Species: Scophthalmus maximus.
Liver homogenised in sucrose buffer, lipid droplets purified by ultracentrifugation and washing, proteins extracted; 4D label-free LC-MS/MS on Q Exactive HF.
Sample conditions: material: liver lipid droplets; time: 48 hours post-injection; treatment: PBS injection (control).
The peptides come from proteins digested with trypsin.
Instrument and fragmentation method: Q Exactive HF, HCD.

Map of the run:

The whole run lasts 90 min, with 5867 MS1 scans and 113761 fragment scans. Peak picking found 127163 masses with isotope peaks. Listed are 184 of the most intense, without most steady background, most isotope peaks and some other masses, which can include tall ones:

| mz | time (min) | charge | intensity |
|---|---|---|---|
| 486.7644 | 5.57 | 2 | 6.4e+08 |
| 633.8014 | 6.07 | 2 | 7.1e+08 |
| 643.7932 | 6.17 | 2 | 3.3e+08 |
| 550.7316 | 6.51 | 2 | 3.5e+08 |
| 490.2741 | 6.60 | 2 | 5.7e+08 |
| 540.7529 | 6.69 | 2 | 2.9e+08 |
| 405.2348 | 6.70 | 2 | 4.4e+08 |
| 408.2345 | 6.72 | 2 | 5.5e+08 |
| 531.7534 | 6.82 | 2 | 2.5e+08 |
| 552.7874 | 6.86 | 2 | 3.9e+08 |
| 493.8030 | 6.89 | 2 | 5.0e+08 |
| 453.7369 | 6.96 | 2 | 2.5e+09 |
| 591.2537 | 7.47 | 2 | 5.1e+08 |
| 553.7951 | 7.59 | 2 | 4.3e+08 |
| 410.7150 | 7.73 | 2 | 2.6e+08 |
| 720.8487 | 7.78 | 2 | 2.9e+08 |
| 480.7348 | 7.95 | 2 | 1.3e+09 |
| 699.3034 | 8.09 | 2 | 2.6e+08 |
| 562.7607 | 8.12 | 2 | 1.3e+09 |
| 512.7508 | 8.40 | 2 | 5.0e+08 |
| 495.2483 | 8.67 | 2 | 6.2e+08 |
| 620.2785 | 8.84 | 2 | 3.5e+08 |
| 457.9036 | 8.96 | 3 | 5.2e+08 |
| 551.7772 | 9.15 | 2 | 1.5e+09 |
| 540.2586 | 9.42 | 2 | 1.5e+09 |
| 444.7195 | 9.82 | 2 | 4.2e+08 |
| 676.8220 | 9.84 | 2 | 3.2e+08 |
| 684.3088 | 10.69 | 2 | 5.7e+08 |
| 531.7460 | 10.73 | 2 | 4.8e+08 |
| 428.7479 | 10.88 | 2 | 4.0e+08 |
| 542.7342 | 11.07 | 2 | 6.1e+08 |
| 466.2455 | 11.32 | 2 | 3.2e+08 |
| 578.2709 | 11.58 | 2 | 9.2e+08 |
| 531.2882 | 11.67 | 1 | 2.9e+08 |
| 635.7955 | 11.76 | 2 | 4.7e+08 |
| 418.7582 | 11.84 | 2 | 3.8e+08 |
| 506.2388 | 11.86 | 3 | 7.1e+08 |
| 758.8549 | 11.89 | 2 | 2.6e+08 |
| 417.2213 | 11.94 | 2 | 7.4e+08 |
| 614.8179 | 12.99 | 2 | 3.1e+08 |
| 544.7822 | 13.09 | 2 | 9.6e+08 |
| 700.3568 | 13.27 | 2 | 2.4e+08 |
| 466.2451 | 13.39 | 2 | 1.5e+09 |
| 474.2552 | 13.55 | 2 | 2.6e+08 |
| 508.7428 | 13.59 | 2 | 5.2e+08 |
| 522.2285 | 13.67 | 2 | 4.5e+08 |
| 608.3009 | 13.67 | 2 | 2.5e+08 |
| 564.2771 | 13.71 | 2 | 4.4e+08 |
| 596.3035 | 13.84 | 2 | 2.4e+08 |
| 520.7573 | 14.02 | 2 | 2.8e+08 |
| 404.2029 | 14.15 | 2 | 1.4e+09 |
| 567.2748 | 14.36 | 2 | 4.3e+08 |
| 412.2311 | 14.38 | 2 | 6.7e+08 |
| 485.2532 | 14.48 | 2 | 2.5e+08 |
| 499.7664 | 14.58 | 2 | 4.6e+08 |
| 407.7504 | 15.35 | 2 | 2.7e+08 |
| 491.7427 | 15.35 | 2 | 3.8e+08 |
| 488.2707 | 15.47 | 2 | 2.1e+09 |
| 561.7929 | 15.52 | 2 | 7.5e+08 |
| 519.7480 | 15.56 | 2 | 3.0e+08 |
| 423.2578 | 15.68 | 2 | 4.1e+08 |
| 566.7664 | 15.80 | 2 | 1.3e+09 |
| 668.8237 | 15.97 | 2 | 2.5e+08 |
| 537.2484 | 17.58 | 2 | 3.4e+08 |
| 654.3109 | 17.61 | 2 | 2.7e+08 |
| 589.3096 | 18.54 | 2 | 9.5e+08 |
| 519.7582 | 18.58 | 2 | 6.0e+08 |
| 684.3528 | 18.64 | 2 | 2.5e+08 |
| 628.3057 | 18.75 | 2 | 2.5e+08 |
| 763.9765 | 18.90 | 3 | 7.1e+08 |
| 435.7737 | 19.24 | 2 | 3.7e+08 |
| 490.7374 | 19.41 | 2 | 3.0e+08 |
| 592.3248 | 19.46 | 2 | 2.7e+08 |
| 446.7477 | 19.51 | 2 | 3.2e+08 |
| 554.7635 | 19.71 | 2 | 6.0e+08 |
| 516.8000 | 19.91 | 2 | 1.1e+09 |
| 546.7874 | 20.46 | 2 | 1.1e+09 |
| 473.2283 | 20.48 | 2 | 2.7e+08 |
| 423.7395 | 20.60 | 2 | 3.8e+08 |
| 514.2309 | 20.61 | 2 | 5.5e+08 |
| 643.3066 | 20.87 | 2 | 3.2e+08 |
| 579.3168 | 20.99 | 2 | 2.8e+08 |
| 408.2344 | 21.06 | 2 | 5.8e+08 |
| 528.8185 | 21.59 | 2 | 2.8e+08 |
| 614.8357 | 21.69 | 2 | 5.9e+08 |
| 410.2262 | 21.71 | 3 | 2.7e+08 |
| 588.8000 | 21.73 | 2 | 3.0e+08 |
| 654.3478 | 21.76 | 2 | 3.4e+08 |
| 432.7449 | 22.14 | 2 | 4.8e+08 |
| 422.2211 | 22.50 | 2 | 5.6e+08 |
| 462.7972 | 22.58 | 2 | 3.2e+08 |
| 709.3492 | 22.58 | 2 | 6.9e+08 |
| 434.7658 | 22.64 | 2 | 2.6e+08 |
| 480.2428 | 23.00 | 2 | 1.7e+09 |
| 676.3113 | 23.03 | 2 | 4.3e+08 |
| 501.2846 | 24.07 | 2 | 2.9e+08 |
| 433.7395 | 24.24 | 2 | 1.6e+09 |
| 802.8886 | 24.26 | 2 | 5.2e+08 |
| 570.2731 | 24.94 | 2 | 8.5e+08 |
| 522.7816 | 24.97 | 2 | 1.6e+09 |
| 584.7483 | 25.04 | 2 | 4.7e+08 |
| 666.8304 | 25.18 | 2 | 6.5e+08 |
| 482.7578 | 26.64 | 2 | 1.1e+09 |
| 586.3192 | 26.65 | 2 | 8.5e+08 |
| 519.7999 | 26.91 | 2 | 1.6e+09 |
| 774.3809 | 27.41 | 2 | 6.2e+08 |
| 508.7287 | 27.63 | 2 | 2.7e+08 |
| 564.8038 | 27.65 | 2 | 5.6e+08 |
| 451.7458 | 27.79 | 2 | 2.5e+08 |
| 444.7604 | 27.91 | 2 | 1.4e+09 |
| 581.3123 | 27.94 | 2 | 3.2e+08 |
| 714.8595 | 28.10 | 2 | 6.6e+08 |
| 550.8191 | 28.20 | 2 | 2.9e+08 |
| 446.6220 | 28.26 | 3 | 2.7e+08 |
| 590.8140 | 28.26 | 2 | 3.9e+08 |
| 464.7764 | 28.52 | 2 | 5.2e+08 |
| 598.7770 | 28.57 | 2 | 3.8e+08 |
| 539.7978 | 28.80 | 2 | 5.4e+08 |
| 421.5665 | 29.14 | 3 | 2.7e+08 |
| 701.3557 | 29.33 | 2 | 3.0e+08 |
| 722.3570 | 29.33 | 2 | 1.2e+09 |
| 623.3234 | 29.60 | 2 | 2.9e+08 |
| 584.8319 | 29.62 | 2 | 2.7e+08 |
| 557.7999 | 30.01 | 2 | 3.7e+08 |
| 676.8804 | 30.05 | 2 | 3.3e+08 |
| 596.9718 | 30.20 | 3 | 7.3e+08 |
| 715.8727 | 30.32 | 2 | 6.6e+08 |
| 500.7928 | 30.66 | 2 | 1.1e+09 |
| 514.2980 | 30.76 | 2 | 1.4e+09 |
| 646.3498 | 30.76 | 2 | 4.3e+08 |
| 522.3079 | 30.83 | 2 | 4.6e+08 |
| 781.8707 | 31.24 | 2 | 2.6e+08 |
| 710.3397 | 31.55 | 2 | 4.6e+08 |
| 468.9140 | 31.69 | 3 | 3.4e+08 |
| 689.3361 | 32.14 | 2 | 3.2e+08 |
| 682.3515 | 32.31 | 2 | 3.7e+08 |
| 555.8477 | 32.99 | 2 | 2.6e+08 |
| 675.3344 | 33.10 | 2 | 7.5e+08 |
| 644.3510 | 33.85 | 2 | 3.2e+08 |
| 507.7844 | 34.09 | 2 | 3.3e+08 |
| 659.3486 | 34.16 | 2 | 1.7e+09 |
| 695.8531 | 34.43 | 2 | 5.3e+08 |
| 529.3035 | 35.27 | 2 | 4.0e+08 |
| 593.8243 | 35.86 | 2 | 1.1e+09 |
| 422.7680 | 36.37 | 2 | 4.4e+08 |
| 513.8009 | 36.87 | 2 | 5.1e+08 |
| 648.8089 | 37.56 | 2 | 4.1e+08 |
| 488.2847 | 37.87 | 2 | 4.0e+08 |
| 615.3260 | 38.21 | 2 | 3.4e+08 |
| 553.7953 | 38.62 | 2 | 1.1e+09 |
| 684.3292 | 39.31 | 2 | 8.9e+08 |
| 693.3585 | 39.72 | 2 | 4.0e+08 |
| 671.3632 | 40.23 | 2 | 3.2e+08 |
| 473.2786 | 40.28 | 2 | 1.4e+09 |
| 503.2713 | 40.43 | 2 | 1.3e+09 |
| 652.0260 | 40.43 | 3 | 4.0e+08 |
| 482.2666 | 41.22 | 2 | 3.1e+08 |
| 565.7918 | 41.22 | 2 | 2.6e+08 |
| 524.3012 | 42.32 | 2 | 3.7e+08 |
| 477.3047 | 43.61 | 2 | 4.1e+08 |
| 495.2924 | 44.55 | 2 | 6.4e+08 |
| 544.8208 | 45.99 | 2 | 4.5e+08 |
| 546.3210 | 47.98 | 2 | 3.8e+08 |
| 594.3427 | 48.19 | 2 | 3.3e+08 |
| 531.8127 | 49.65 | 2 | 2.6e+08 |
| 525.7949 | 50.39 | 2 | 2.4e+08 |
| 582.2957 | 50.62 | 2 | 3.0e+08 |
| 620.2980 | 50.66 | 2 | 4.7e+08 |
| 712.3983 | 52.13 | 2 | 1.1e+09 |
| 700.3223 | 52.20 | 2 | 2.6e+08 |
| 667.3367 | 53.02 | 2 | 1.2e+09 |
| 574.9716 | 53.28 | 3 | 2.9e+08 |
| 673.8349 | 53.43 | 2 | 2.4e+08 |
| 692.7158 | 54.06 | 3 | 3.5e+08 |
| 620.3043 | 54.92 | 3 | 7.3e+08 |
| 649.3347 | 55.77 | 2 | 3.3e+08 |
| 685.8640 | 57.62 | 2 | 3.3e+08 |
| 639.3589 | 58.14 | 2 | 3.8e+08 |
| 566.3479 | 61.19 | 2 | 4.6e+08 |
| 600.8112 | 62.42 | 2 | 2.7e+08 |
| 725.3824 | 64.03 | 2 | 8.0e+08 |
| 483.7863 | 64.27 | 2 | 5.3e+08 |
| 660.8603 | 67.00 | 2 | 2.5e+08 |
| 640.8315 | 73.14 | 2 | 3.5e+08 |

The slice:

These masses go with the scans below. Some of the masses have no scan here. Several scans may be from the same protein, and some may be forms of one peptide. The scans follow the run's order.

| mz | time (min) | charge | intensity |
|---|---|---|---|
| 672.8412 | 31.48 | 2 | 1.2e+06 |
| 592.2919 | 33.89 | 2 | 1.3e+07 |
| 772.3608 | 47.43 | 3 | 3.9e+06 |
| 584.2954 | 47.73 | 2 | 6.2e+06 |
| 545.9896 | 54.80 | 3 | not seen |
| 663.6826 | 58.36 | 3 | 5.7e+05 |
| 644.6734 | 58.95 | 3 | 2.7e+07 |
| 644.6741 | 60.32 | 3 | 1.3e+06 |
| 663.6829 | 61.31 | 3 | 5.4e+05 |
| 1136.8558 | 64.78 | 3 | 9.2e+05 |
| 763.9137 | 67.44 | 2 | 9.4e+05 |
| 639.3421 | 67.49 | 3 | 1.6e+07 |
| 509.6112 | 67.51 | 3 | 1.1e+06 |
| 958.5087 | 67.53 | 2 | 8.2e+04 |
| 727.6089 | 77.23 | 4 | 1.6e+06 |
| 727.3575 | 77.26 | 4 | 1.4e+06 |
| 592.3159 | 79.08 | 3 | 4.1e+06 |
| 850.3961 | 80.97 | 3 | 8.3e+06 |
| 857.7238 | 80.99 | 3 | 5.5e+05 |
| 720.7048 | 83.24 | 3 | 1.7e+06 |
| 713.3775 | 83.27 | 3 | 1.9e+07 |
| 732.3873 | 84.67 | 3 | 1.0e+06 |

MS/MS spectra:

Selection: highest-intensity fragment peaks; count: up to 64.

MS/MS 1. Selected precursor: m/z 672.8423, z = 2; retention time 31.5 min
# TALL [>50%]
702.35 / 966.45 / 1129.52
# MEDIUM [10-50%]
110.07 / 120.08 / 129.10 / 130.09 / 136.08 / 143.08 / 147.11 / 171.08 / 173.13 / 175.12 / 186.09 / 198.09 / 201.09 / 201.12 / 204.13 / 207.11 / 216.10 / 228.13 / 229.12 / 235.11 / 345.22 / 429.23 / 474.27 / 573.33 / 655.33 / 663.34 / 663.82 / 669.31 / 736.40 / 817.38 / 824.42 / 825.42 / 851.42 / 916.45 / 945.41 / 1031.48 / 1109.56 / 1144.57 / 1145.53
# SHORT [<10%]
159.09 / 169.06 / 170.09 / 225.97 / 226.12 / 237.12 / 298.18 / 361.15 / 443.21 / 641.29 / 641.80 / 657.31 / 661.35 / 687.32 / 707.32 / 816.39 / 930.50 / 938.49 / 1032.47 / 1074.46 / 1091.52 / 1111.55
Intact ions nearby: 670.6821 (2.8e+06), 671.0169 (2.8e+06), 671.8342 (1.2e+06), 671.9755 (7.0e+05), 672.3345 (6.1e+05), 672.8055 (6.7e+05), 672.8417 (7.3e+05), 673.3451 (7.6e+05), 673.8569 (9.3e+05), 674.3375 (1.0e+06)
First choice: SLLDVDPGASTNR
Match probability: 0.99
Not ruled out: none
From: Formimidoyltransferase-cyclodeaminase (ftcd, A0A8D3CAV7)
Fragment ions:
175.12 y1
702.35 y7
817.38 y8
916.45 y9
1031.48 y10
1144.57 y11
201.12 b2
429.23 b4
173.13 a2
198.09 int GAS-18
216.10 int GAS
226.12 int PGA
443.21 int LDVD

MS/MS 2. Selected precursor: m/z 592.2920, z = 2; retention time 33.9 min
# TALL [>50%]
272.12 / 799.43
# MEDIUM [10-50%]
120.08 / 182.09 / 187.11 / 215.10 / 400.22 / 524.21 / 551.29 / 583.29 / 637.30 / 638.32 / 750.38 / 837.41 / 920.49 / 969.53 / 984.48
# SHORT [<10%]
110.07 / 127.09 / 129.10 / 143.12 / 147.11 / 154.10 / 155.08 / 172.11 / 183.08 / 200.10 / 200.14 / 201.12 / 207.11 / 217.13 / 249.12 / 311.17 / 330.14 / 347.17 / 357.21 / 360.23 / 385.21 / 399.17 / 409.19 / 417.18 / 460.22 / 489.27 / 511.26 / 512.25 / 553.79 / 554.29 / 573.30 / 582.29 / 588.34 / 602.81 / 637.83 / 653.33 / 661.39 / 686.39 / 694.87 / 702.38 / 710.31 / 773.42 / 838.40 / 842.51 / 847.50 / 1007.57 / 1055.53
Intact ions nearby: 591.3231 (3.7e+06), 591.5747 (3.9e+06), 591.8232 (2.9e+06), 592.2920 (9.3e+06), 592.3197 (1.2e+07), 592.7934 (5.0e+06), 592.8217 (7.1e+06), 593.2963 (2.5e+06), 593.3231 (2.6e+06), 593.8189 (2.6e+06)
First choice: QAFSLIDM[Oxidation]SR
Match probability: 0.99
Not ruled out: none
From: Formimidoyltransferase-cyclodeaminase (ftcd, A0A8D3CAV7)
Fragment ions:
409.19 y3
524.21 y4
637.30 y5
750.38 y6
837.41 y7
984.48 y8
1055.53 y9
200.10 b2
347.17 b3
460.22 y4-64
573.30 y5-64
686.39 y6-64
773.42 y7-64
920.49 y8-64
182.09 b2-18
183.08 b2-17
330.14 b3-17
417.18 b4-17
172.11 a2
583.29 precursor-18^2
120.08 imm F
Probably co-isolated: DVGLPNVEAAAK [z=2] - y1 147.11, b2 215.10, b3 272.12, y4 360.23, b4 385.21, y5 489.27, y6 588.34, y7 702.38, y8 799.43, y10 969.53

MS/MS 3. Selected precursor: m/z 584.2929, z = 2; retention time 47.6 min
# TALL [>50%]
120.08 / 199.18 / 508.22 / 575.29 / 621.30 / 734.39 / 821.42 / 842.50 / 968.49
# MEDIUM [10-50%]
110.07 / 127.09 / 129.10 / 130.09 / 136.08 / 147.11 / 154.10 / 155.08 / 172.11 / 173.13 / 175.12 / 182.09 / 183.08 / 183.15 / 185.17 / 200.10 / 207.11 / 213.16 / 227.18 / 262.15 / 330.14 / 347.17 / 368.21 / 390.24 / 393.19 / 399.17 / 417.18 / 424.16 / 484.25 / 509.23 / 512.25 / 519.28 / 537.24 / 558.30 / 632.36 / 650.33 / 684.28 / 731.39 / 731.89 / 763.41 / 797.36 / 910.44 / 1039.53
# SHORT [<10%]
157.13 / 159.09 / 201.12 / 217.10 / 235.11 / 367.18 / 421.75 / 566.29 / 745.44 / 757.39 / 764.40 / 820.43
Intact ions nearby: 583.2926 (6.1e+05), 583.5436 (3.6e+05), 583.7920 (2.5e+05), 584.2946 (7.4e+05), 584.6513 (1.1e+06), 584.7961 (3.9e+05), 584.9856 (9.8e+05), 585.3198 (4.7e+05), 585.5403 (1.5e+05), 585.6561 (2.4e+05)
Compared with scan 2, this peptide measures about 16.00 Da lighter. Recurring here: scan 2's b2 and b3. Shifted by that mass: that scan's y3 to 393.19, y4 to 508.22, y5 to 621.30, y6 to 734.39, y7 to 821.42.
First choice: QAFSLIDMSR
Match probability: 0.99
Not ruled out: none
From: Formimidoyltransferase-cyclodeaminase (ftcd, A0A8D3CAV7)
Fragment ions:
175.12 y1
262.15 y2
393.19 y3
508.22 y4
621.30 y5
734.39 y6
821.42 y7
968.49 y8
1039.53 y9
200.10 b2
347.17 b3
182.09 b2-18
183.08 b2-17
330.14 b3-17
417.18 b4-17
757.39 b7-18
172.11 a2
575.29 precursor-18^2
173.13 int SL-28
201.12 int SL
207.11 int FS-28
217.10 int FS-18
235.11 int FS
120.08 imm F
Probably co-isolated: LLDGHNLM[Oxidation]PLLEGSVK [z=3] - y1 147.11, b2 227.18, y4 390.24, y5 519.28, y6 632.36, b6 650.33, y7 745.44, b7 763.41, y8 842.50, b8 910.44

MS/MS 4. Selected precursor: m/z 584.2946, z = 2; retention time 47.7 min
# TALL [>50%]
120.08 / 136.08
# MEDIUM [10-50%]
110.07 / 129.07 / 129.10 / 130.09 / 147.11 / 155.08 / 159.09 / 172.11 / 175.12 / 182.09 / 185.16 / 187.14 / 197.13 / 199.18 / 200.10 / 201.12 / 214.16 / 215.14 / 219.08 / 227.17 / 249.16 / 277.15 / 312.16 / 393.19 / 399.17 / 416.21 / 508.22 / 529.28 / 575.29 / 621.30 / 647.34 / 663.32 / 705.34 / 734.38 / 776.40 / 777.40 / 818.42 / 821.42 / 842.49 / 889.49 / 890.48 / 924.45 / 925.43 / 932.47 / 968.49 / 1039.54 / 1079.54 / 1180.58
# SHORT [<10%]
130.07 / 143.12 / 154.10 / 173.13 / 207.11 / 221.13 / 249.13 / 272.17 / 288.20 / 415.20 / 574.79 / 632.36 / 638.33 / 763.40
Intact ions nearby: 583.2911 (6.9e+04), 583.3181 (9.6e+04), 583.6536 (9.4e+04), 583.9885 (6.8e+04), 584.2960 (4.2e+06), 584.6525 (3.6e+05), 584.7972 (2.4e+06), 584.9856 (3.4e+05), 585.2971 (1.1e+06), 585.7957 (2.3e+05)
Same precursor as scan 3 and at about the same time. Recurring here: that scan's y1, y3, y4, y5, y6, y7, y8 and y9.
First choice: QAFSLIDMSR
Match probability: 0.99
Not ruled out: none
From: Formimidoyltransferase-cyclodeaminase (ftcd, A0A8D3CAV7)
Fragment ions:
175.12 y1
393.19 y3
508.22 y4
621.30 y5
734.38 y6
821.42 y7
968.49 y8
1039.54 y9
200.10 b2
182.09 b2-18
529.28 b5-18
172.11 a2
575.29 precursor-18^2
120.08 imm F
Probably co-isolated: QISMLTFNLDEEGKK [z=3] - y1 147.11, y6 705.34, y7 818.42, y8 932.47, y10 1180.58

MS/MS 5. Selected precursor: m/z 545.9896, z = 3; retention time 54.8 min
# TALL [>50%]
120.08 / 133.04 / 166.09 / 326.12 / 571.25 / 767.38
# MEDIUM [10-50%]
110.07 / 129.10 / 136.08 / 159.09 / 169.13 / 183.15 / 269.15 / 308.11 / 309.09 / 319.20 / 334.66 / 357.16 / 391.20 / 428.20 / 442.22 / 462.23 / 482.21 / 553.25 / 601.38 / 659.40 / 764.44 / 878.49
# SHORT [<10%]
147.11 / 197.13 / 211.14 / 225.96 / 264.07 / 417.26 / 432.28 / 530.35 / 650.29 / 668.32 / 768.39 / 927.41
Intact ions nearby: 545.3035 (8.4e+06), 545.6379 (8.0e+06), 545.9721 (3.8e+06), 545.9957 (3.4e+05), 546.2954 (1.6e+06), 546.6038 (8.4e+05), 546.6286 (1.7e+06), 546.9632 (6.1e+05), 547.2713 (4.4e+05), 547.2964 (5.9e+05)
First choice: RFLIAYNVNLIATK
Match probability: 0.99
Not ruled out: none
From: Formimidoyltransferase-cyclodeaminase (ftcd, A0A8D3CAV7)
Fragment ions:
147.11 y1
319.20 y3
432.28 y4
659.40 y6
417.26 b3
530.35 b4
601.38 b5
764.44 b6
878.49 b7
129.10 y1-18
462.23 int IAYN
120.08 imm F
136.08 imm Y

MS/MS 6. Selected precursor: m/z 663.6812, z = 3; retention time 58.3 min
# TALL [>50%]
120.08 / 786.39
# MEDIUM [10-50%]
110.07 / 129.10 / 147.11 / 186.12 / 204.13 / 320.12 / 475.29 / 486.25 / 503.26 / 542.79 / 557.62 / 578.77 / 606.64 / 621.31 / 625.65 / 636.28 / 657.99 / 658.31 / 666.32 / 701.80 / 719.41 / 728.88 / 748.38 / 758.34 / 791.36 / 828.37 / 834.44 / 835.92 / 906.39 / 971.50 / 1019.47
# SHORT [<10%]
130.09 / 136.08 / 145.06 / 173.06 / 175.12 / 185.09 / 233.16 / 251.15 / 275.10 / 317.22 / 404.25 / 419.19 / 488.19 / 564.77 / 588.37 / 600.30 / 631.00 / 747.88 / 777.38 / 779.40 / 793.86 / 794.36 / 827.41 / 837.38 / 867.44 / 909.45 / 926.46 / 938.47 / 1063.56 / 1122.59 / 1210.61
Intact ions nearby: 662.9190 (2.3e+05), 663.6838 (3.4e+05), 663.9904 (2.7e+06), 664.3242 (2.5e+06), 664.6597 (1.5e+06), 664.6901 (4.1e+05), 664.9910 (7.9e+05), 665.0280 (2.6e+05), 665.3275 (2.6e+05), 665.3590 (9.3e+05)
First choice: LAEM[Oxidation]LH[Carbamidomethyl]VPVFLYGEAAR
Match probability: 0.25
Not ruled out: [Carbamidomethyl]-LAEM[Oxidation]LHVPVFLYGEAAR (0.10)
From: Formimidoyltransferase-cyclodeaminase (ftcd, A0A8D3CAV7), if the peptide is right
Fragment ions, taking the likeliest candidate:
175.12 y1
503.26 y5
666.32 y6
779.40 y7
926.46 y8
1122.59 y10
938.47 y16^2
867.44 b7
1063.56 b9
1210.61 b10
909.45 y8-17
657.99 precursor-17^3
110.07 imm H
120.08 imm F
136.08 imm Y

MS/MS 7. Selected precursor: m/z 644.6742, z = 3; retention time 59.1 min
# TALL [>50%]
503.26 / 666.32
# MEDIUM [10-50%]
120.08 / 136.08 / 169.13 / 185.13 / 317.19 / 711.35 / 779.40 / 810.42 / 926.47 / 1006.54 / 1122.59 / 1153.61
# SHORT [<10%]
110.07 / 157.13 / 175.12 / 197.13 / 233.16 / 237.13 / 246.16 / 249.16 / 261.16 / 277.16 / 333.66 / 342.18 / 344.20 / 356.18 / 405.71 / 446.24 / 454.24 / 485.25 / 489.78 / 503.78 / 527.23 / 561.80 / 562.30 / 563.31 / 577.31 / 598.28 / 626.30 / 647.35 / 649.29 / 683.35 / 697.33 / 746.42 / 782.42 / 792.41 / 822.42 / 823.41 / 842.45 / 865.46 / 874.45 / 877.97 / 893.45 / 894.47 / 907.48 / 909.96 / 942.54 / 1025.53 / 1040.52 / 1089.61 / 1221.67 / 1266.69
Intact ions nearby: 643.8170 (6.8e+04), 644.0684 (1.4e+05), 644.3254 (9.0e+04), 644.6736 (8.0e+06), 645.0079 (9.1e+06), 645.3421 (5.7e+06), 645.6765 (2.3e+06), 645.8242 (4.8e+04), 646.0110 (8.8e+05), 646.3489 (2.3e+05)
First choice: LAEM[Oxidation]LHVPVFLYGEAAR
Match probability: 0.99
Not ruled out: none
From: Formimidoyltransferase-cyclodeaminase (ftcd, A0A8D3CAV7)
Fragment ions:
175.12 y1
246.16 y2
317.19 y3
446.24 y4
503.26 y5
666.32 y6
333.66 y6^2
779.40 y7
926.47 y8
1122.59 y10
561.80 y10^2
1221.67 y11
874.45 y15^2
909.96 y16^2
185.13 b2
711.35 b6
356.18 b6^2
810.42 b7
405.71 b7^2
907.48 b8
454.24 b8^2
1006.54 b9
503.78 b9^2
1153.61 b10
577.31 b10^2
1266.69 b11
485.25 y5-18
649.29 y6-17
647.35 b6-64
746.42 b7-64
792.41 b7-18
942.54 b9-64
1089.61 b10-64
157.13 a2
683.35 a6
782.42 a7
169.13 int VP-28
197.13 int VP
233.16 int FL-28
237.13 int HV
249.16 int LY-28
261.16 int FL
277.16 int LY
344.20 int PVF
527.23 int EM[Oxidation]LH
110.07 imm H
120.08 imm F
136.08 imm Y
562.30 y10^2 13C

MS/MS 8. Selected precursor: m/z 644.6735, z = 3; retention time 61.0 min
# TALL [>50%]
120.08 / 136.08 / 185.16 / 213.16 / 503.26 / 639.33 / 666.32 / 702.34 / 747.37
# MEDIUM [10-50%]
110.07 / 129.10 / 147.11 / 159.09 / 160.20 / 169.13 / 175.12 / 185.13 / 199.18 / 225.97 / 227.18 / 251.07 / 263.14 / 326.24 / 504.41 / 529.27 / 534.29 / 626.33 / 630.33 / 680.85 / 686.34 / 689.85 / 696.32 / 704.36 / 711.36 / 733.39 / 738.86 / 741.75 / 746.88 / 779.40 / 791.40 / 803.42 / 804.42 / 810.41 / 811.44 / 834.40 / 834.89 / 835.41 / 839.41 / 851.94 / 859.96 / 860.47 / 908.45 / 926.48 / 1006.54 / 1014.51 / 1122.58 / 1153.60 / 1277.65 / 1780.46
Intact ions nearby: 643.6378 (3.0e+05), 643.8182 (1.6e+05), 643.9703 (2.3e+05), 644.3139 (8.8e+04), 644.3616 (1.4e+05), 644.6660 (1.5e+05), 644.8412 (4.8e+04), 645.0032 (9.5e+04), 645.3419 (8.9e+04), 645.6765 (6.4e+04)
The same precursor as scan 7, but 2 min later. The peaks in common include scan 7's b9, b10, y1, y5, y6, y7, y8 and y10.
First choice: LAEM[Oxidation]LHVPVFLYGEAAR
Match probability: 0.99
Not ruled out: none
From: Formimidoyltransferase-cyclodeaminase (ftcd, A0A8D3CAV7)
Fragment ions:
175.12 y1
503.26 y5
666.32 y6
779.40 y7
926.48 y8
1122.58 y10
185.13 b2
711.36 b6
810.41 b7
1006.54 b9
1153.60 b10
908.45 y8-18
110.07 imm H
120.08 imm F
136.08 imm Y

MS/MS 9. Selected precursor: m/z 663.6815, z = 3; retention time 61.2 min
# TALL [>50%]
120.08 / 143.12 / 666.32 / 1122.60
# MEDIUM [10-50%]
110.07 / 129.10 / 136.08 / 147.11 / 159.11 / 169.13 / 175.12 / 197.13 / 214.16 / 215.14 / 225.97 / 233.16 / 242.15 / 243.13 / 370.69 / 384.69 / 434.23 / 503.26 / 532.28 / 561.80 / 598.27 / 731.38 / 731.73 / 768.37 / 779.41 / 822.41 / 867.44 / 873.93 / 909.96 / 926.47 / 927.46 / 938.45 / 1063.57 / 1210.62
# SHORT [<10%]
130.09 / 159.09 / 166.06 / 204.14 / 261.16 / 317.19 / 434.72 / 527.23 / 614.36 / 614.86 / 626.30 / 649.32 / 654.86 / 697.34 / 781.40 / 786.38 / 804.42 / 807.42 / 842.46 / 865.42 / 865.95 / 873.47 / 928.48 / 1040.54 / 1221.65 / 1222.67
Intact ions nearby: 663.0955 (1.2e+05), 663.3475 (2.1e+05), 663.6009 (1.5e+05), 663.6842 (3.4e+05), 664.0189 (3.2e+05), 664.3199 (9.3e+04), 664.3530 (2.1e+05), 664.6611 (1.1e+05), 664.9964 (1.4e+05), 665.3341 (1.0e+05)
Against scan 7, the neutral mass is about 57.02 Da heavier. Shared peaks include that scan's y5, y6, y7, y8, y10, y10^2, y11 and y16^2. Moved by the same mass, divided by the ion's charge: that scan's b2 to 242.15, b6 to 768.37, b6^2 to 384.69, b7 to 867.44, b7^2 to 434.23.
First choice: [Carbamidomethyl]-LAEM[Oxidation]LHVPVFLYGEAAR
Match probability: 0.50
Not ruled out: none
From: Formimidoyltransferase-cyclodeaminase (ftcd, A0A8D3CAV7), if the peptide is right
Fragment ions:
175.12 y1
317.19 y3
503.26 y5
666.32 y6
779.41 y7
926.47 y8
1122.60 y10
561.80 y10^2
1221.65 y11
909.96 y16^2
242.15 b2
768.37 b6
384.69 b6^2
867.44 b7
434.23 b7^2
1063.57 b9
532.28 b9^2
1210.62 b10
865.95 y15-17^2
143.12 a1
214.16 a2
169.13 int VP-28
197.13 int VP
233.16 int FL-28
261.16 int FL
527.23 int EM[Oxidation]LH
110.07 imm H
120.08 imm F
136.08 imm Y

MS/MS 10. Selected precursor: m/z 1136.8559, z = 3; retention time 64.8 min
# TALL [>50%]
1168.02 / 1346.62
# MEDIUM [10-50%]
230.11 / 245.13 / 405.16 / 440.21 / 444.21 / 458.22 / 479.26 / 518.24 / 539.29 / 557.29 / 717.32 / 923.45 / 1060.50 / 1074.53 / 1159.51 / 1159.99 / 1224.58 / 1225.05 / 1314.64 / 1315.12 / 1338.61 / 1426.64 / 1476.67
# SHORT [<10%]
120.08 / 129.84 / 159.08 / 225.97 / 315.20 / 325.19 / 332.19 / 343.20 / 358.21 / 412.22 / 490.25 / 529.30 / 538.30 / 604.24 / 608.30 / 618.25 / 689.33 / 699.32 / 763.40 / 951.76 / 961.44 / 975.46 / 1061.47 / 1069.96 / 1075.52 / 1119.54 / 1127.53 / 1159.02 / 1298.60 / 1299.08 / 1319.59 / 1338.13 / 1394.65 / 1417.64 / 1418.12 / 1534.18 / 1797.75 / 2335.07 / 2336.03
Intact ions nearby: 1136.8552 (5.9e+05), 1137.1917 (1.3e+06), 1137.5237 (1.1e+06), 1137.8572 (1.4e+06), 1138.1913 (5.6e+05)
First choice: TGALDVC[Carbamidomethyl]PFIPVQN[Deamidated]VTMEDC[Carbamidomethyl]VHC[Carbamidomethyl]ANVFGQK at M+1
Match probability: 0.70
Not ruled out: TGALDVC[Carbamidomethyl]PFIPVQ[Deamidated]NVTMEDC[Carbamidomethyl]VHC[Carbamidomethyl]ANVFGQK at M+1 (0.15); TGALDVC[Carbamidomethyl]PFIPVQNVTMEDC[Carbamidomethyl]VHC[Carbamidomethyl]ANVFGQK at M+2 (0.05)
From: Formimidoyltransferase-cyclodeaminase (ftcd, A0A8D3CAV7)
Fragment ions, taking the likeliest candidate:
332.19 y3
479.26 y4
763.40 y7
923.45 y8
1060.50 y9
1319.59 y11
159.08 b2
230.11 b3
343.20 b4
458.22 b5
557.29 b6
717.32 b7
961.44 b9
1074.53 b10
1159.02 y20-17^2
1417.64 y24-17^2
325.19 b4-18
440.21 b5-18
539.29 b6-18
699.32 b7-18
315.20 a4
529.30 a6
689.33 a7
358.21 int PFI
405.16 int C[Carbamidomethyl]PF
444.21 int QN[Deamidated]VT
518.24 int C[Carbamidomethyl]PFI
120.08 imm F
1159.51 y20-17^2 13C

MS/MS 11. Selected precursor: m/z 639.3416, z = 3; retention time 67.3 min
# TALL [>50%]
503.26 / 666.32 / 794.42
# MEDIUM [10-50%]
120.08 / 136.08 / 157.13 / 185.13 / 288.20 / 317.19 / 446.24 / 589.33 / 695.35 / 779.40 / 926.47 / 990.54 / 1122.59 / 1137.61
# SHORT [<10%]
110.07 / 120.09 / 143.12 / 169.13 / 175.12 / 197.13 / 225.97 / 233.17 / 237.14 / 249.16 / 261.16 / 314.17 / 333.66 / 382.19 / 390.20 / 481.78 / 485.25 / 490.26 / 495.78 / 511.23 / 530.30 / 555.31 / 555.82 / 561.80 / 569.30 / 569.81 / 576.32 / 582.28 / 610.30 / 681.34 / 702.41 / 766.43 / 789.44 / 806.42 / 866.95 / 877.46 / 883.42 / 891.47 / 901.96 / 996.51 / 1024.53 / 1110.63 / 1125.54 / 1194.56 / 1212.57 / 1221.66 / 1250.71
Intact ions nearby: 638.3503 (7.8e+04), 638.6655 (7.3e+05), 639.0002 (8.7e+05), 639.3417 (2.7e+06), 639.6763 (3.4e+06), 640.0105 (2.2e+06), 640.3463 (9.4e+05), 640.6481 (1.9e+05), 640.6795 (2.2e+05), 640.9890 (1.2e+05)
Against scan 8, the neutral mass is about 16.00 Da lighter. Shared peaks include that scan's b2, y1, y5, y6, y7, y8 and y10. Moved by the same mass: that scan's b6 to 695.35, b7 to 794.42, b9 to 990.54, b10 to 1137.61.
First choice: LAEMLHVPVFLYGEAAR
Match probability: 0.99
Not ruled out: none
From: Formimidoyltransferase-cyclodeaminase (ftcd, A0A8D3CAV7)
Fragment ions:
175.12 y1
317.19 y3
446.24 y4
503.26 y5
666.32 y6
333.66 y6^2
779.40 y7
390.20 y7^2
926.47 y8
1122.59 y10
561.80 y10^2
1221.66 y11
901.96 y16^2
185.13 b2
314.17 b3
695.35 b6
794.42 b7
891.47 b8
990.54 b9
495.78 b9^2
1137.61 b10
569.30 b10^2
1250.71 b11
157.13 a2
766.43 a7
169.13 int VP-28
197.13 int VP
233.17 int FL-28
237.14 int HV
261.16 int FL
382.19 int MLH
511.23 int EMLH
110.07 imm H
120.08 imm F
136.08 imm Y

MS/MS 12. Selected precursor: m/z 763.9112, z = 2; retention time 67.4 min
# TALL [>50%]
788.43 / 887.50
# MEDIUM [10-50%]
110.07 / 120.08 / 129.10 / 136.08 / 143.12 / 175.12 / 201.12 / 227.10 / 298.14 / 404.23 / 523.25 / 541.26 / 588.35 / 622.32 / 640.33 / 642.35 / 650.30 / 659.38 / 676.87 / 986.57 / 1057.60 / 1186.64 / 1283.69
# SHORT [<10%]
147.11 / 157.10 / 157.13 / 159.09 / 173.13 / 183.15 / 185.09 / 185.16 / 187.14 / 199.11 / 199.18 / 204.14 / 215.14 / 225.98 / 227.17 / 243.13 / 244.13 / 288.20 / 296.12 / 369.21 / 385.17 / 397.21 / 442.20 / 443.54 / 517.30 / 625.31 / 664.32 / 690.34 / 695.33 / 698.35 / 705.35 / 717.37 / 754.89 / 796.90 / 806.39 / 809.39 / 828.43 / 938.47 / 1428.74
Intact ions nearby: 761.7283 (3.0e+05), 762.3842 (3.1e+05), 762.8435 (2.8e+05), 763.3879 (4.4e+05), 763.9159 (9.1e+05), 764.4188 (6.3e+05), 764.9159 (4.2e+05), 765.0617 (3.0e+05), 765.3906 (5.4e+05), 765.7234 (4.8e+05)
First choice: VGSPEAVVEAALSAAR
Match probability: 0.99
Not ruled out: none
From: Formimidoyltransferase-cyclodeaminase (ftcd, A0A8D3CAV7)
Fragment ions:
175.12 y1
404.23 y4
517.30 y5
588.35 y6
659.38 y7
788.43 y8
887.50 y9
986.57 y10
1057.60 y11
1186.64 y12
1283.69 y13
642.35 y13^2
157.10 b2
244.13 b3
541.26 b6
640.33 b7
676.87 y14-18^2
523.25 b6-18
622.32 b7-18
129.10 a2
173.13 int LS-28
185.09 int SP
199.11 int PE-28
201.12 int LS
227.10 int PE
298.14 int PEA
385.17 int SPEA
397.21 int PEAV

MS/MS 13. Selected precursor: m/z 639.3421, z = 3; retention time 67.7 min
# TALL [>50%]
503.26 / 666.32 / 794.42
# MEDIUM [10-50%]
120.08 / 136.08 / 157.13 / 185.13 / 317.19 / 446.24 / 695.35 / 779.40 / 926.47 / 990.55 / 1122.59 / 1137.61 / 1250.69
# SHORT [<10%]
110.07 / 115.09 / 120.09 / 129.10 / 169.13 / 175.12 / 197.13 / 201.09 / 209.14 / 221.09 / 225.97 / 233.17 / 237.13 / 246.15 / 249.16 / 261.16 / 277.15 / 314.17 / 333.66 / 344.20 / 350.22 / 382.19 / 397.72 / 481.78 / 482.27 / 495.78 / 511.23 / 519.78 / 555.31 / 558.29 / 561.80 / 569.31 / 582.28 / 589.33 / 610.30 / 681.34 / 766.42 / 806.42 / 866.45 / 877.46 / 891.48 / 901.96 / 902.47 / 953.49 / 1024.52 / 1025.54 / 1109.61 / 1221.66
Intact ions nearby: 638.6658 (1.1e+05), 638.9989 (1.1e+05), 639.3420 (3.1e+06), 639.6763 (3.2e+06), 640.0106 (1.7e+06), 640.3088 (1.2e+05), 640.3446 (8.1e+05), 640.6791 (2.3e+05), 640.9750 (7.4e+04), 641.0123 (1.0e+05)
Same precursor as scan 11 and at about the same time. Recurring here: that scan's y6, y6^2, y7, y8, y10, y10^2, y11 and y16^2.
First choice: LAEMLHVPVFLYGEAAR
Match probability: 0.99
Not ruled out: none
From: Formimidoyltransferase-cyclodeaminase (ftcd, A0A8D3CAV7)
Fragment ions:
175.12 y1
246.15 y2
317.19 y3
446.24 y4
503.26 y5
666.32 y6
333.66 y6^2
779.40 y7
926.47 y8
1025.54 y9
1122.59 y10
561.80 y10^2
1221.66 y11
866.45 y15^2
901.96 y16^2
185.13 b2
314.17 b3
558.29 b5
695.35 b6
794.42 b7
397.72 b7^2
891.48 b8
990.55 b9
495.78 b9^2
1137.61 b10
569.31 b10^2
1250.69 b11
157.13 a2
766.42 a7
169.13 int VP-28
197.13 int VP
201.09 int AE
209.14 int HV-28
221.09 int YG
233.17 int FL-28
237.13 int HV
249.16 int LY-28
261.16 int FL
277.15 int LY
344.20 int PVF
350.22 int LHV
382.19 int MLH
511.23 int EMLH
110.07 imm H
120.08 imm F
136.08 imm Y
902.47 y16^2 13C

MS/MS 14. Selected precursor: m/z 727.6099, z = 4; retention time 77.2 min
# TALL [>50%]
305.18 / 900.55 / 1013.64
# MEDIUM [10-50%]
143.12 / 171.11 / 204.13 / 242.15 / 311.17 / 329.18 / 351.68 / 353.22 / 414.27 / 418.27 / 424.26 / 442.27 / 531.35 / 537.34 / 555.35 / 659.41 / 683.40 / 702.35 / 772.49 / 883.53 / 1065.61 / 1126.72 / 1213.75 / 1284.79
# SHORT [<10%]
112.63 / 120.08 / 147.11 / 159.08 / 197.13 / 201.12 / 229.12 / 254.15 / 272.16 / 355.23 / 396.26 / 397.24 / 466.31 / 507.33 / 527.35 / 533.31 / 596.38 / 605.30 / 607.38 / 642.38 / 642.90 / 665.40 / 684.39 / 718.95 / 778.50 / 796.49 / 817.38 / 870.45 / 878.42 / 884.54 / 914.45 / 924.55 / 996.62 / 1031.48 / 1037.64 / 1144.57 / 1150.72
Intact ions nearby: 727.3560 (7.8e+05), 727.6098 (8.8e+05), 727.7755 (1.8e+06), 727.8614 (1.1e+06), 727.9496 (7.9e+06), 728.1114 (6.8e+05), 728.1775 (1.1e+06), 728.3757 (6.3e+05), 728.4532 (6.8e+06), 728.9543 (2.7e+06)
First choice: EVIDAISAAISSTSGC[Carbamidomethyl]SLLDVDPGASTNR at M+1
Match probability: 0.90
Not ruled out: none
From: Formimidoyltransferase-cyclodeaminase (ftcd, A0A8D3CAV7)
Fragment ions:
605.30 y6
702.35 y7
351.68 y7^2
817.38 y8
1031.48 y10
1144.57 y11
229.12 b2
870.45 b9
201.12 a2

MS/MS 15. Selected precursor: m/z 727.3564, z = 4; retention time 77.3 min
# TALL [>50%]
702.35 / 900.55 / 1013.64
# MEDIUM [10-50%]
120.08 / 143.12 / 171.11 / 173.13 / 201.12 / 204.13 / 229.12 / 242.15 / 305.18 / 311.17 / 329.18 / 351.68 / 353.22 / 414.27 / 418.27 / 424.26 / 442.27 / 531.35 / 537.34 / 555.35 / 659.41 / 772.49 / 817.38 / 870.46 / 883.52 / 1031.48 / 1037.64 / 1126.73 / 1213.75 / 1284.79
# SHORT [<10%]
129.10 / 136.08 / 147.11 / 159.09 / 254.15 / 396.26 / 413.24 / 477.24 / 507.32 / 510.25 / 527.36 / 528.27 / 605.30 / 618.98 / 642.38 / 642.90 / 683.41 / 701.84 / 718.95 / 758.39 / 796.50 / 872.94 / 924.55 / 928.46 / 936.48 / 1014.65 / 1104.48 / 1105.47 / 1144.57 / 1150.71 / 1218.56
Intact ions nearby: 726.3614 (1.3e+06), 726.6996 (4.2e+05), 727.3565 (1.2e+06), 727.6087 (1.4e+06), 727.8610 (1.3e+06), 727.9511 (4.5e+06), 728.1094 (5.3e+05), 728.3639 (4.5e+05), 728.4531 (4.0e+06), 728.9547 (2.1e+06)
Compared with scan 1, the neutral mass is about 1561.73 Da heavier. Shared peaks include scan 1's y7, y8 and y10.
First choice: EVIDAISAAISSTSGC[Carbamidomethyl]SLLDVDPGASTNR
Match probability: 0.90
Not ruled out: none
From: Formimidoyltransferase-cyclodeaminase (ftcd, A0A8D3CAV7)
Fragment ions:
477.24 y4
605.30 y6
702.35 y7
351.68 y7^2
817.38 y8
1031.48 y10
229.12 b2
528.27 b5
870.46 b9
510.25 b5-18
201.12 a2
Probably co-isolated: GLASLLQLQLITGK [z=2] - y1 147.11, b2 171.11, y2 204.13, b3 242.15, y3 305.18, b4 329.18, y4 418.27, b5 442.27, y5 531.35, b6 555.35, y6 659.41, b7 683.41, y7 772.49, y8 900.55, b9 924.55, y9 1013.64, b11 1150.71, y11 1213.75, y12 1284.79

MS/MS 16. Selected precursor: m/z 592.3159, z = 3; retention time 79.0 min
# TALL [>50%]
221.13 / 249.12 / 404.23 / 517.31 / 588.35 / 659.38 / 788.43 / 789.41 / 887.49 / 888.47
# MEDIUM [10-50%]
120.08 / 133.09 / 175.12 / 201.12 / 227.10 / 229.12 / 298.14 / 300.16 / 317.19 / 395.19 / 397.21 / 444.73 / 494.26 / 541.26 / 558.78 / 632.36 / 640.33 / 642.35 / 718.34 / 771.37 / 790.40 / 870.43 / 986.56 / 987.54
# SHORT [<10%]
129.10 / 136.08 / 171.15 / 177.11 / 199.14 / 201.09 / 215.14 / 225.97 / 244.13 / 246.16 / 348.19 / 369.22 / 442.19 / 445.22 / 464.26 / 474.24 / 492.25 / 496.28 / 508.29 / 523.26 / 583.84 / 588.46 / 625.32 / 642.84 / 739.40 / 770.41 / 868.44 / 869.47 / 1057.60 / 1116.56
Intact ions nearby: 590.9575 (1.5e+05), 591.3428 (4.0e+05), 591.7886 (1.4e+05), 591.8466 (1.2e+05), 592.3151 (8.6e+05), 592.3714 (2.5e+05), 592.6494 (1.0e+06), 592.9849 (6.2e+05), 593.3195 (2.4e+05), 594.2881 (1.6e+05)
Compared with scan 12, this peptide measures about 248.12 Da heavier. Recurring here: scan 12's y5, y6, y7, y8, y9, y10, y11 and y13^2. Moved by the same mass: that scan's b3 to 492.25 (b5 here).
First choice: TFVGSPEAVVEAALSAAR
Match probability: 0.99
Not ruled out: none
From: Formimidoyltransferase-cyclodeaminase (ftcd, A0A8D3CAV7)
Fragment ions:
175.12 y1
246.16 y2
317.19 y3
404.23 y4
517.31 y5
588.35 y6
659.38 y7
788.43 y8
887.49 y9
986.56 y10
1057.60 y11
642.35 y13^2
249.12 b2
348.19 b3
492.25 b5
718.34 b7
1116.56 b11
770.41 y8-18
771.37 b8-18
870.43 b9-18
221.13 a2
171.15 int VV-28
199.14 int VV
201.09 int EA
201.12 int LS
227.10 int PE
229.12 int VE
244.13 int VGS
298.14 int PEA
300.16 int EAV
496.28 int PEAVV
625.32 int PEAVVE
120.08 imm F

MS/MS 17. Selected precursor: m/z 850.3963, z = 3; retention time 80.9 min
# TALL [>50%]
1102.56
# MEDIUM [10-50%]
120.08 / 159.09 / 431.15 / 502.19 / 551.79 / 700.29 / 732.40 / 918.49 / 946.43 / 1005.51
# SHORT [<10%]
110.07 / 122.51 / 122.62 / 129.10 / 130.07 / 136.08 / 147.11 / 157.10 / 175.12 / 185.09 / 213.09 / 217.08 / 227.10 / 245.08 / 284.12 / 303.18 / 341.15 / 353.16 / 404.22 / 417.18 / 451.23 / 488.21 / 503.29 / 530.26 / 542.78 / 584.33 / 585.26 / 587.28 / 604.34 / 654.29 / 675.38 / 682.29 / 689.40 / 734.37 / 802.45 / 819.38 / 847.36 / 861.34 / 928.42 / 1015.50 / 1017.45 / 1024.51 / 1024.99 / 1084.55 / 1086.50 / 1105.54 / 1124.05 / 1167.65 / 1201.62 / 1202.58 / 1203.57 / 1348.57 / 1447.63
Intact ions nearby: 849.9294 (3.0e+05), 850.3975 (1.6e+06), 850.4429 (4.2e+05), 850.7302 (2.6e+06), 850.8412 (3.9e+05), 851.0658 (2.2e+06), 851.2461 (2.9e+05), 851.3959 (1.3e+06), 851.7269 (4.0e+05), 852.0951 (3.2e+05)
First choice: DEWAPDFGPADFVPSWGATVTGAR
Match probability: 0.99
Not ruled out: none
From: Formimidoyltransferase-cyclodeaminase (ftcd, A0A8D3CAV7)
Fragment ions:
175.12 y1
303.18 y3
404.22 y4
503.29 y5
604.34 y6
675.38 y7
732.40 y8
918.49 y9
1005.51 y10
1102.56 y11
551.79 y11^2
1201.62 y12
1024.51 y20^2
245.08 b2
431.15 b3
502.19 b4
861.34 b7
1447.63 b13
451.23 y9-17^2
1084.55 y11-18
542.78 y11-18^2
1015.50 y20-18^2
217.08 a2
157.10 int PS-28
185.09 int PS
213.09 int PD
284.12 int APD
341.15 int GPAD
417.18 int PDFG
530.26 int PADFV
585.26 int PDFGPA
120.08 imm F
159.09 imm W

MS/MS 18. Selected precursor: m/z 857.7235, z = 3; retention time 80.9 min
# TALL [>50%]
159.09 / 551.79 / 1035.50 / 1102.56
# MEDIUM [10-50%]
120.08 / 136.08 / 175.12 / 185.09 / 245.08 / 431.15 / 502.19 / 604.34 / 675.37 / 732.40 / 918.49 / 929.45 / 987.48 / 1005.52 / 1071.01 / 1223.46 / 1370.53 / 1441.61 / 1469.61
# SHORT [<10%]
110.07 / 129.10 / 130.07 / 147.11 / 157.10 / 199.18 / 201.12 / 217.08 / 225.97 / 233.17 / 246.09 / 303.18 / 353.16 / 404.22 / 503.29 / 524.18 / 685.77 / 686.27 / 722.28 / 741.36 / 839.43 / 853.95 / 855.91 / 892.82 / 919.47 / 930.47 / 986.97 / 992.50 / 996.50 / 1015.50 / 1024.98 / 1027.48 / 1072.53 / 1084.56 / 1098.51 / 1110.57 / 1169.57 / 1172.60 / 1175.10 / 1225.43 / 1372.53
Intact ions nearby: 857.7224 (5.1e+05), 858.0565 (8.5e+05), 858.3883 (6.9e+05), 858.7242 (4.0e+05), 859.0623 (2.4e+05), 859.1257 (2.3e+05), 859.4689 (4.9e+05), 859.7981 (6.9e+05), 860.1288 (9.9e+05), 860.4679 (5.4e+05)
Against scan 17, this peptide measures about 21.98 Da heavier. Recurring here: that scan's y5, y6, y7, y8, y9, y10, y11 and y11^2. Shifted by that mass, divided by the ion's charge: that scan's b13 to 1469.61, y20^2 to 1035.50.
First choice: DEWAPDFGPADFVPSWGATVTGAR, carrying a sodium ion in place of a proton (+21.982 Da) at an undetermined site
Match probability: 0.90
Not ruled out: none
From: Formimidoyltransferase-cyclodeaminase (ftcd, A0A8D3CAV7)
Fragment ions:
175.12 y1
303.18 y3
404.22 y4
503.29 y5
604.34 y6
675.37 y7
732.40 y8
918.49 y9
1005.52 y10
1102.56 y11
551.79 y11^2
855.91 y17^2
929.45 y18^2
986.97 y19^2
1035.50 y20^2
1071.01 y21^2
245.08 b2
431.15 b3
502.19 b4
1223.46 b11
1370.53 b12
1469.61 b13
1084.56 y11-18
217.08 a2
1441.61 a13
157.10 int PS-28
185.09 int PS
201.12 int TV
120.08 imm F
159.09 imm W

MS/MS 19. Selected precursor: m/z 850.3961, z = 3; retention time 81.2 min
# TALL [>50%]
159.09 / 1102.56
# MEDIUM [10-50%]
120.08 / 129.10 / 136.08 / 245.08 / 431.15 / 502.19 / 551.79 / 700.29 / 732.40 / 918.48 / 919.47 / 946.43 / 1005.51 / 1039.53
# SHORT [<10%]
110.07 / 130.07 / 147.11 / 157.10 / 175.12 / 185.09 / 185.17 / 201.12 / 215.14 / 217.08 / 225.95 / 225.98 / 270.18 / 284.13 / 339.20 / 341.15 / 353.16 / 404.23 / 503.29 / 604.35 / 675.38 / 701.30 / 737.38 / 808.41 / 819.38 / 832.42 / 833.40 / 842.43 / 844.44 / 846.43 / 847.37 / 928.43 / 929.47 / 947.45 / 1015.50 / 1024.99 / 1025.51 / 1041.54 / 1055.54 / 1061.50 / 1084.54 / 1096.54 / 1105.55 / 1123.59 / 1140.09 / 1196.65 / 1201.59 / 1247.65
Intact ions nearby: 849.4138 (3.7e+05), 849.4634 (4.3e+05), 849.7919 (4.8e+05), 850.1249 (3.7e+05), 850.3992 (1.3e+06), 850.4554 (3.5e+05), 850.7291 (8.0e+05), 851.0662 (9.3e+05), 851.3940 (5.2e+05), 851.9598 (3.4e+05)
Same precursor as scan 17 and at about the same time. The peaks in common include that scan's y5, y6, y7, y8, y9, y10, y11 and y11^2.
First choice: DEWAPDFGPADFVPSWGATVTGAR
Match probability: 0.99
Not ruled out: none
From: Formimidoyltransferase-cyclodeaminase (ftcd, A0A8D3CAV7)
Fragment ions:
175.12 y1
404.23 y4
503.29 y5
604.35 y6
675.38 y7
732.40 y8
918.48 y9
1005.51 y10
1102.56 y11
551.79 y11^2
245.08 b2
431.15 b3
502.19 b4
1084.54 y11-18
1015.50 y20-18^2
217.08 a2
157.10 int PS-28
185.09 int PS
201.12 int TV
284.13 int APD
341.15 int GPAD
120.08 imm F
159.09 imm W

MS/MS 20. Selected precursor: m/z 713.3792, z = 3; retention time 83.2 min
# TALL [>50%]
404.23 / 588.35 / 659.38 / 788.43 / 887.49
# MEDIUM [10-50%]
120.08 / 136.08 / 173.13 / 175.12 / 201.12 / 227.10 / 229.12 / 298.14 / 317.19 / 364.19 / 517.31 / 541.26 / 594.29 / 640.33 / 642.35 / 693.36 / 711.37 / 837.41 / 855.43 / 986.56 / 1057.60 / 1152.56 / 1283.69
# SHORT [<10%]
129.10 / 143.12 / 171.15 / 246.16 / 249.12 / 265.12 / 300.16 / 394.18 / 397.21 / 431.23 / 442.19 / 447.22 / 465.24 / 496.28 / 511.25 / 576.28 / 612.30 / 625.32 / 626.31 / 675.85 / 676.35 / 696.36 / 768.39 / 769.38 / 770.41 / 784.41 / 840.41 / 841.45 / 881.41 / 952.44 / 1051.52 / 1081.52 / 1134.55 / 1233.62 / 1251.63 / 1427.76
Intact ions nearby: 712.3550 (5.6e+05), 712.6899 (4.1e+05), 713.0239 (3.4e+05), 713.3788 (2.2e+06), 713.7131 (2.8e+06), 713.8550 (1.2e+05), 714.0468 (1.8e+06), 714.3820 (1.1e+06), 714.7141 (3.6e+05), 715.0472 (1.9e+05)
Against scan 16, the neutral mass is about 363.19 Da heavier. Recurring here: scan 16's y5, y6, y7, y8, y9, y10, y11 and y13^2. Moved by the same mass: scan 16's b2 to 612.30 (b5 here), b3 to 711.37 (b6 here), b5 to 855.43 (b8 here), b7 to 1081.52 (b10 here).
First choice: TVYTFVGSPEAVVEAALSAAR
Match probability: 0.99
Not ruled out: none
From: Formimidoyltransferase-cyclodeaminase (ftcd, A0A8D3CAV7)
Fragment ions:
175.12 y1
246.16 y2
317.19 y3
404.23 y4
517.31 y5
588.35 y6
659.38 y7
788.43 y8
887.49 y9
986.56 y10
1057.60 y11
1283.69 y13
642.35 y13^2
1427.76 y15
201.12 b2
364.19 b3
465.24 b4
612.30 b5
711.37 b6
768.39 b7
855.43 b8
1081.52 b10
1152.56 b11
1251.63 b12
447.22 b4-18
594.29 b5-18
693.36 b6-18
837.41 b8-18
1134.55 b11-18
1233.62 b12-18
173.13 a2
227.10 int PE
229.12 int VE
249.12 int TF
265.12 int YT
298.14 int PEA
300.16 int EAV
397.21 int PEAV
496.28 int PEAVV
511.25 int VYTF
625.32 int PEAVVE
120.08 imm F
136.08 imm Y

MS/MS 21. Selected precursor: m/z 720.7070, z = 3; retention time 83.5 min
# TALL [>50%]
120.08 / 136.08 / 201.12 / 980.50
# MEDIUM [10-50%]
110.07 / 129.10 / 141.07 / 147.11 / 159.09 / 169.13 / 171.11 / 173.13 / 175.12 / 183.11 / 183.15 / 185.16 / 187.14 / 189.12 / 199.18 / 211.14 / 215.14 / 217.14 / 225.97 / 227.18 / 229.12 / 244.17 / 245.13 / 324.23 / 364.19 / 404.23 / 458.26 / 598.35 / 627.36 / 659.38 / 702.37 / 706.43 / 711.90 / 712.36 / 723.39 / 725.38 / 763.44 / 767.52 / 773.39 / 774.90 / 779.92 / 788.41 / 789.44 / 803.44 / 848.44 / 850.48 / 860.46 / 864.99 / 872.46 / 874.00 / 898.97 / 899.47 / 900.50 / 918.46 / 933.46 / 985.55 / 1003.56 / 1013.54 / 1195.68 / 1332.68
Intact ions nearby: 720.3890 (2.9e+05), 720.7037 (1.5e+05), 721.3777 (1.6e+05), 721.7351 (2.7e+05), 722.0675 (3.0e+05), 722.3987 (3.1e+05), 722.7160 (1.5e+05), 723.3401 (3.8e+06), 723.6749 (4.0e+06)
First choice: TVYTFVGSPEAVVEAALSAAR with a sodium ion in place of a proton (+21.982 Da); the site is not settled
Match probability: 0.40
Not ruled out: none
From: Formimidoyltransferase-cyclodeaminase (ftcd, A0A8D3CAV7), if the peptide is right
Fragment ions:
175.12 y1
404.23 y4
659.38 y7
788.41 y8
725.38 y15^2
774.90 y16^2
848.44 y17^2
898.97 y18^2
980.50 y19^2
201.12 b2
364.19 b3
183.11 b2-18
173.13 a2
120.08 imm F
136.08 imm Y
899.47 y18^2 13C

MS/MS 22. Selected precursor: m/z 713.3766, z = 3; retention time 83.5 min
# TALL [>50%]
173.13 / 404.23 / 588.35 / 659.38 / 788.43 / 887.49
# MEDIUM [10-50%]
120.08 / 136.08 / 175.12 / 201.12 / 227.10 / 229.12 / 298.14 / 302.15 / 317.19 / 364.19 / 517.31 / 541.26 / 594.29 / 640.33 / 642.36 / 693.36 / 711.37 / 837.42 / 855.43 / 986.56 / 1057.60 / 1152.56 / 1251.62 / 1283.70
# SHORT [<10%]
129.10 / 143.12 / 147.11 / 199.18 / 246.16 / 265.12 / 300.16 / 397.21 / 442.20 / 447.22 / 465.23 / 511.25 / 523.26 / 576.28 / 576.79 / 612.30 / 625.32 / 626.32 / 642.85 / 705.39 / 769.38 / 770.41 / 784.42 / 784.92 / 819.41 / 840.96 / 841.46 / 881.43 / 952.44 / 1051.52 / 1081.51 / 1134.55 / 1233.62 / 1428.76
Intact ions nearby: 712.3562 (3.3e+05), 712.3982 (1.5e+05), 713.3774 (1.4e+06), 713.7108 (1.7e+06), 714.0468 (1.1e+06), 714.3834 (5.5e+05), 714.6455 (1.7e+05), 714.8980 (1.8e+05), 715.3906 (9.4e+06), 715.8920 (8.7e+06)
Same precursor as scan 20 and at about the same time. Shared peaks include scan 20's y6, y7, y8, y9, y10, y11, y13 and y13^2.
First choice: TVYTFVGSPEAVVEAALSAAR
Match probability: 0.99
Not ruled out: none
From: Formimidoyltransferase-cyclodeaminase (ftcd, A0A8D3CAV7)
Fragment ions:
175.12 y1
246.16 y2
317.19 y3
404.23 y4
517.31 y5
588.35 y6
659.38 y7
788.43 y8
887.49 y9
986.56 y10
1057.60 y11
1283.70 y13
642.36 y13^2
201.12 b2
364.19 b3
465.23 b4
612.30 b5
711.37 b6
855.43 b8
1081.51 b10
1152.56 b11
1251.62 b12
770.41 y8-18
447.22 b4-18
594.29 b5-18
693.36 b6-18
837.42 b8-18
1134.55 b11-18
1233.62 b12-18
173.13 a2
227.10 int PE
229.12 int VE
265.12 int YT
298.14 int PEA
300.16 int EAV
397.21 int PEAV
625.32 int PEAVVE
120.08 imm F
136.08 imm Y

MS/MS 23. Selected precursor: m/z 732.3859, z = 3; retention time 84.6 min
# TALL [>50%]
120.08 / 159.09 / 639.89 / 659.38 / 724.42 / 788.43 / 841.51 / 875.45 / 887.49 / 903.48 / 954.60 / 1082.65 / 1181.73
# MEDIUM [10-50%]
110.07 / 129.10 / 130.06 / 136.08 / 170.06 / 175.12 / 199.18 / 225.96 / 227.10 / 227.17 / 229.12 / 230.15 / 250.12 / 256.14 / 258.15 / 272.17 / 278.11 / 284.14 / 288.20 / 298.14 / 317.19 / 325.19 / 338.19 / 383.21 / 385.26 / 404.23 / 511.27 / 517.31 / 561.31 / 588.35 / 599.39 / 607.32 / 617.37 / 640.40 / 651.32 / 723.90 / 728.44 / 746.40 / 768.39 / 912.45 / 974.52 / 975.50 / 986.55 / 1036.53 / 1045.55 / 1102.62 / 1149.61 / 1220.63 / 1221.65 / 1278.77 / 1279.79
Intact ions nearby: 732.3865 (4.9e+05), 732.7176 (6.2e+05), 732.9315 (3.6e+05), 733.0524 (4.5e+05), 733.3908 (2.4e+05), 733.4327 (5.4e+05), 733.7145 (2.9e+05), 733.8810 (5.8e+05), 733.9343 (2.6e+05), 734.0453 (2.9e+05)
Compared with scan 20, the neutral mass is about 57.02 Da heavier. Shared peaks include scan 20's y1, y3, y4, y5, y6, y7, y8 and y9. Shifted by that mass: scan 20's b2 to 258.15, b6 to 768.39, b8 to 912.45.
First choice: [Carbamidomethyl]-TVYTFVGSPEAVVEAALSAAR
Match probability: 0.60
Not ruled out: none
From: Formimidoyltransferase-cyclodeaminase (ftcd, A0A8D3CAV7), if the peptide is right
Fragment ions:
175.12 y1
317.19 y3
404.23 y4
517.31 y5
588.35 y6
659.38 y7
788.43 y8
887.49 y9
258.15 b2
768.39 b6
912.45 b8
651.32 b5-18
230.15 a2
298.14 int PEA
120.08 imm F
136.08 imm Y

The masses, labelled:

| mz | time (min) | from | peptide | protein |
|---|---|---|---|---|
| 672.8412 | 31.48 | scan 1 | SLLDVDPGASTNR | ftcd |
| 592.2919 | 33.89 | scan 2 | QAFSLIDM[Oxidation]SR | ftcd |
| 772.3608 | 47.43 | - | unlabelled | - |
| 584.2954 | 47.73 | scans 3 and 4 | QAFSLIDMSR | ftcd |
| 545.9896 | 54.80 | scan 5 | RFLIAYNVNLIATK | ftcd |
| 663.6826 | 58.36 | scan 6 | LAEM[Oxidation]LH[Carbamidomethyl]VPVFLYGEAAR (only a guess) | ftcd, if the peptide is right |
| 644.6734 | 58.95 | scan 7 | LAEM[Oxidation]LHVPVFLYGEAAR | ftcd |
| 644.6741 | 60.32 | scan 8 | LAEM[Oxidation]LHVPVFLYGEAAR | ftcd |
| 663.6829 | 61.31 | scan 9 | [Carbamidomethyl]-LAEM[Oxidation]LHVPVFLYGEAAR (uncertain) | ftcd, if the peptide is right |
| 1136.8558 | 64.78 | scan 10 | TGALDVC[Carbamidomethyl]PFIPVQN[Deamidated]VTMEDC[Carbamidomethyl]VHC[Carbamidomethyl]ANVFGQK at M+1 (uncertain) | ftcd |
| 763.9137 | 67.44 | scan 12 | VGSPEAVVEAALSAAR | ftcd |
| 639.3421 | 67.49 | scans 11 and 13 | LAEMLHVPVFLYGEAAR | ftcd |
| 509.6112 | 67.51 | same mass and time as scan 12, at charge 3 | VGSPEAVVEAALSAAR | ftcd |
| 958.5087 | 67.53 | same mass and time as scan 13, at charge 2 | LAEMLHVPVFLYGEAAR | ftcd |
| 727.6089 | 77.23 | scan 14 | EVIDAISAAISSTSGC[Carbamidomethyl]SLLDVDPGASTNR at M+1 | ftcd |
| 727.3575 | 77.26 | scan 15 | EVIDAISAAISSTSGC[Carbamidomethyl]SLLDVDPGASTNR | ftcd |
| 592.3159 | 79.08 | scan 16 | TFVGSPEAVVEAALSAAR | ftcd |
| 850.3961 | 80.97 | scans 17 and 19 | DEWAPDFGPADFVPSWGATVTGAR | ftcd |
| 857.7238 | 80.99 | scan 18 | DEWAPDFGPADFVPSWGATVTGAR with a sodium ion in place of a proton (+21.982 Da); the site is not settled | ftcd |
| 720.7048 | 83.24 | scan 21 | TVYTFVGSPEAVVEAALSAAR, carrying a sodium ion in place of a proton (+21.982 Da) at an undetermined site (only a guess) | ftcd, if the peptide is right |
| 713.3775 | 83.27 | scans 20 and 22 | TVYTFVGSPEAVVEAALSAAR | ftcd |
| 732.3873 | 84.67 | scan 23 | [Carbamidomethyl]-TVYTFVGSPEAVVEAALSAAR (uncertain) | ftcd, if the peptide is right |

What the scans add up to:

- Scans 1, 2, 3, 4, 5, 7, 8, 10, 11, 12, 13, 14, 15, 16, 17, 18, 19, 20 and 22: 10 peptides of Formimidoyltransferase-cyclodeaminase (ftcd, A0A8D3CAV7). These scans cover residues 18-77, 85-131 and 156-193 of its 539 residues. Scans 6, 9, 21 and 23 may belong here too.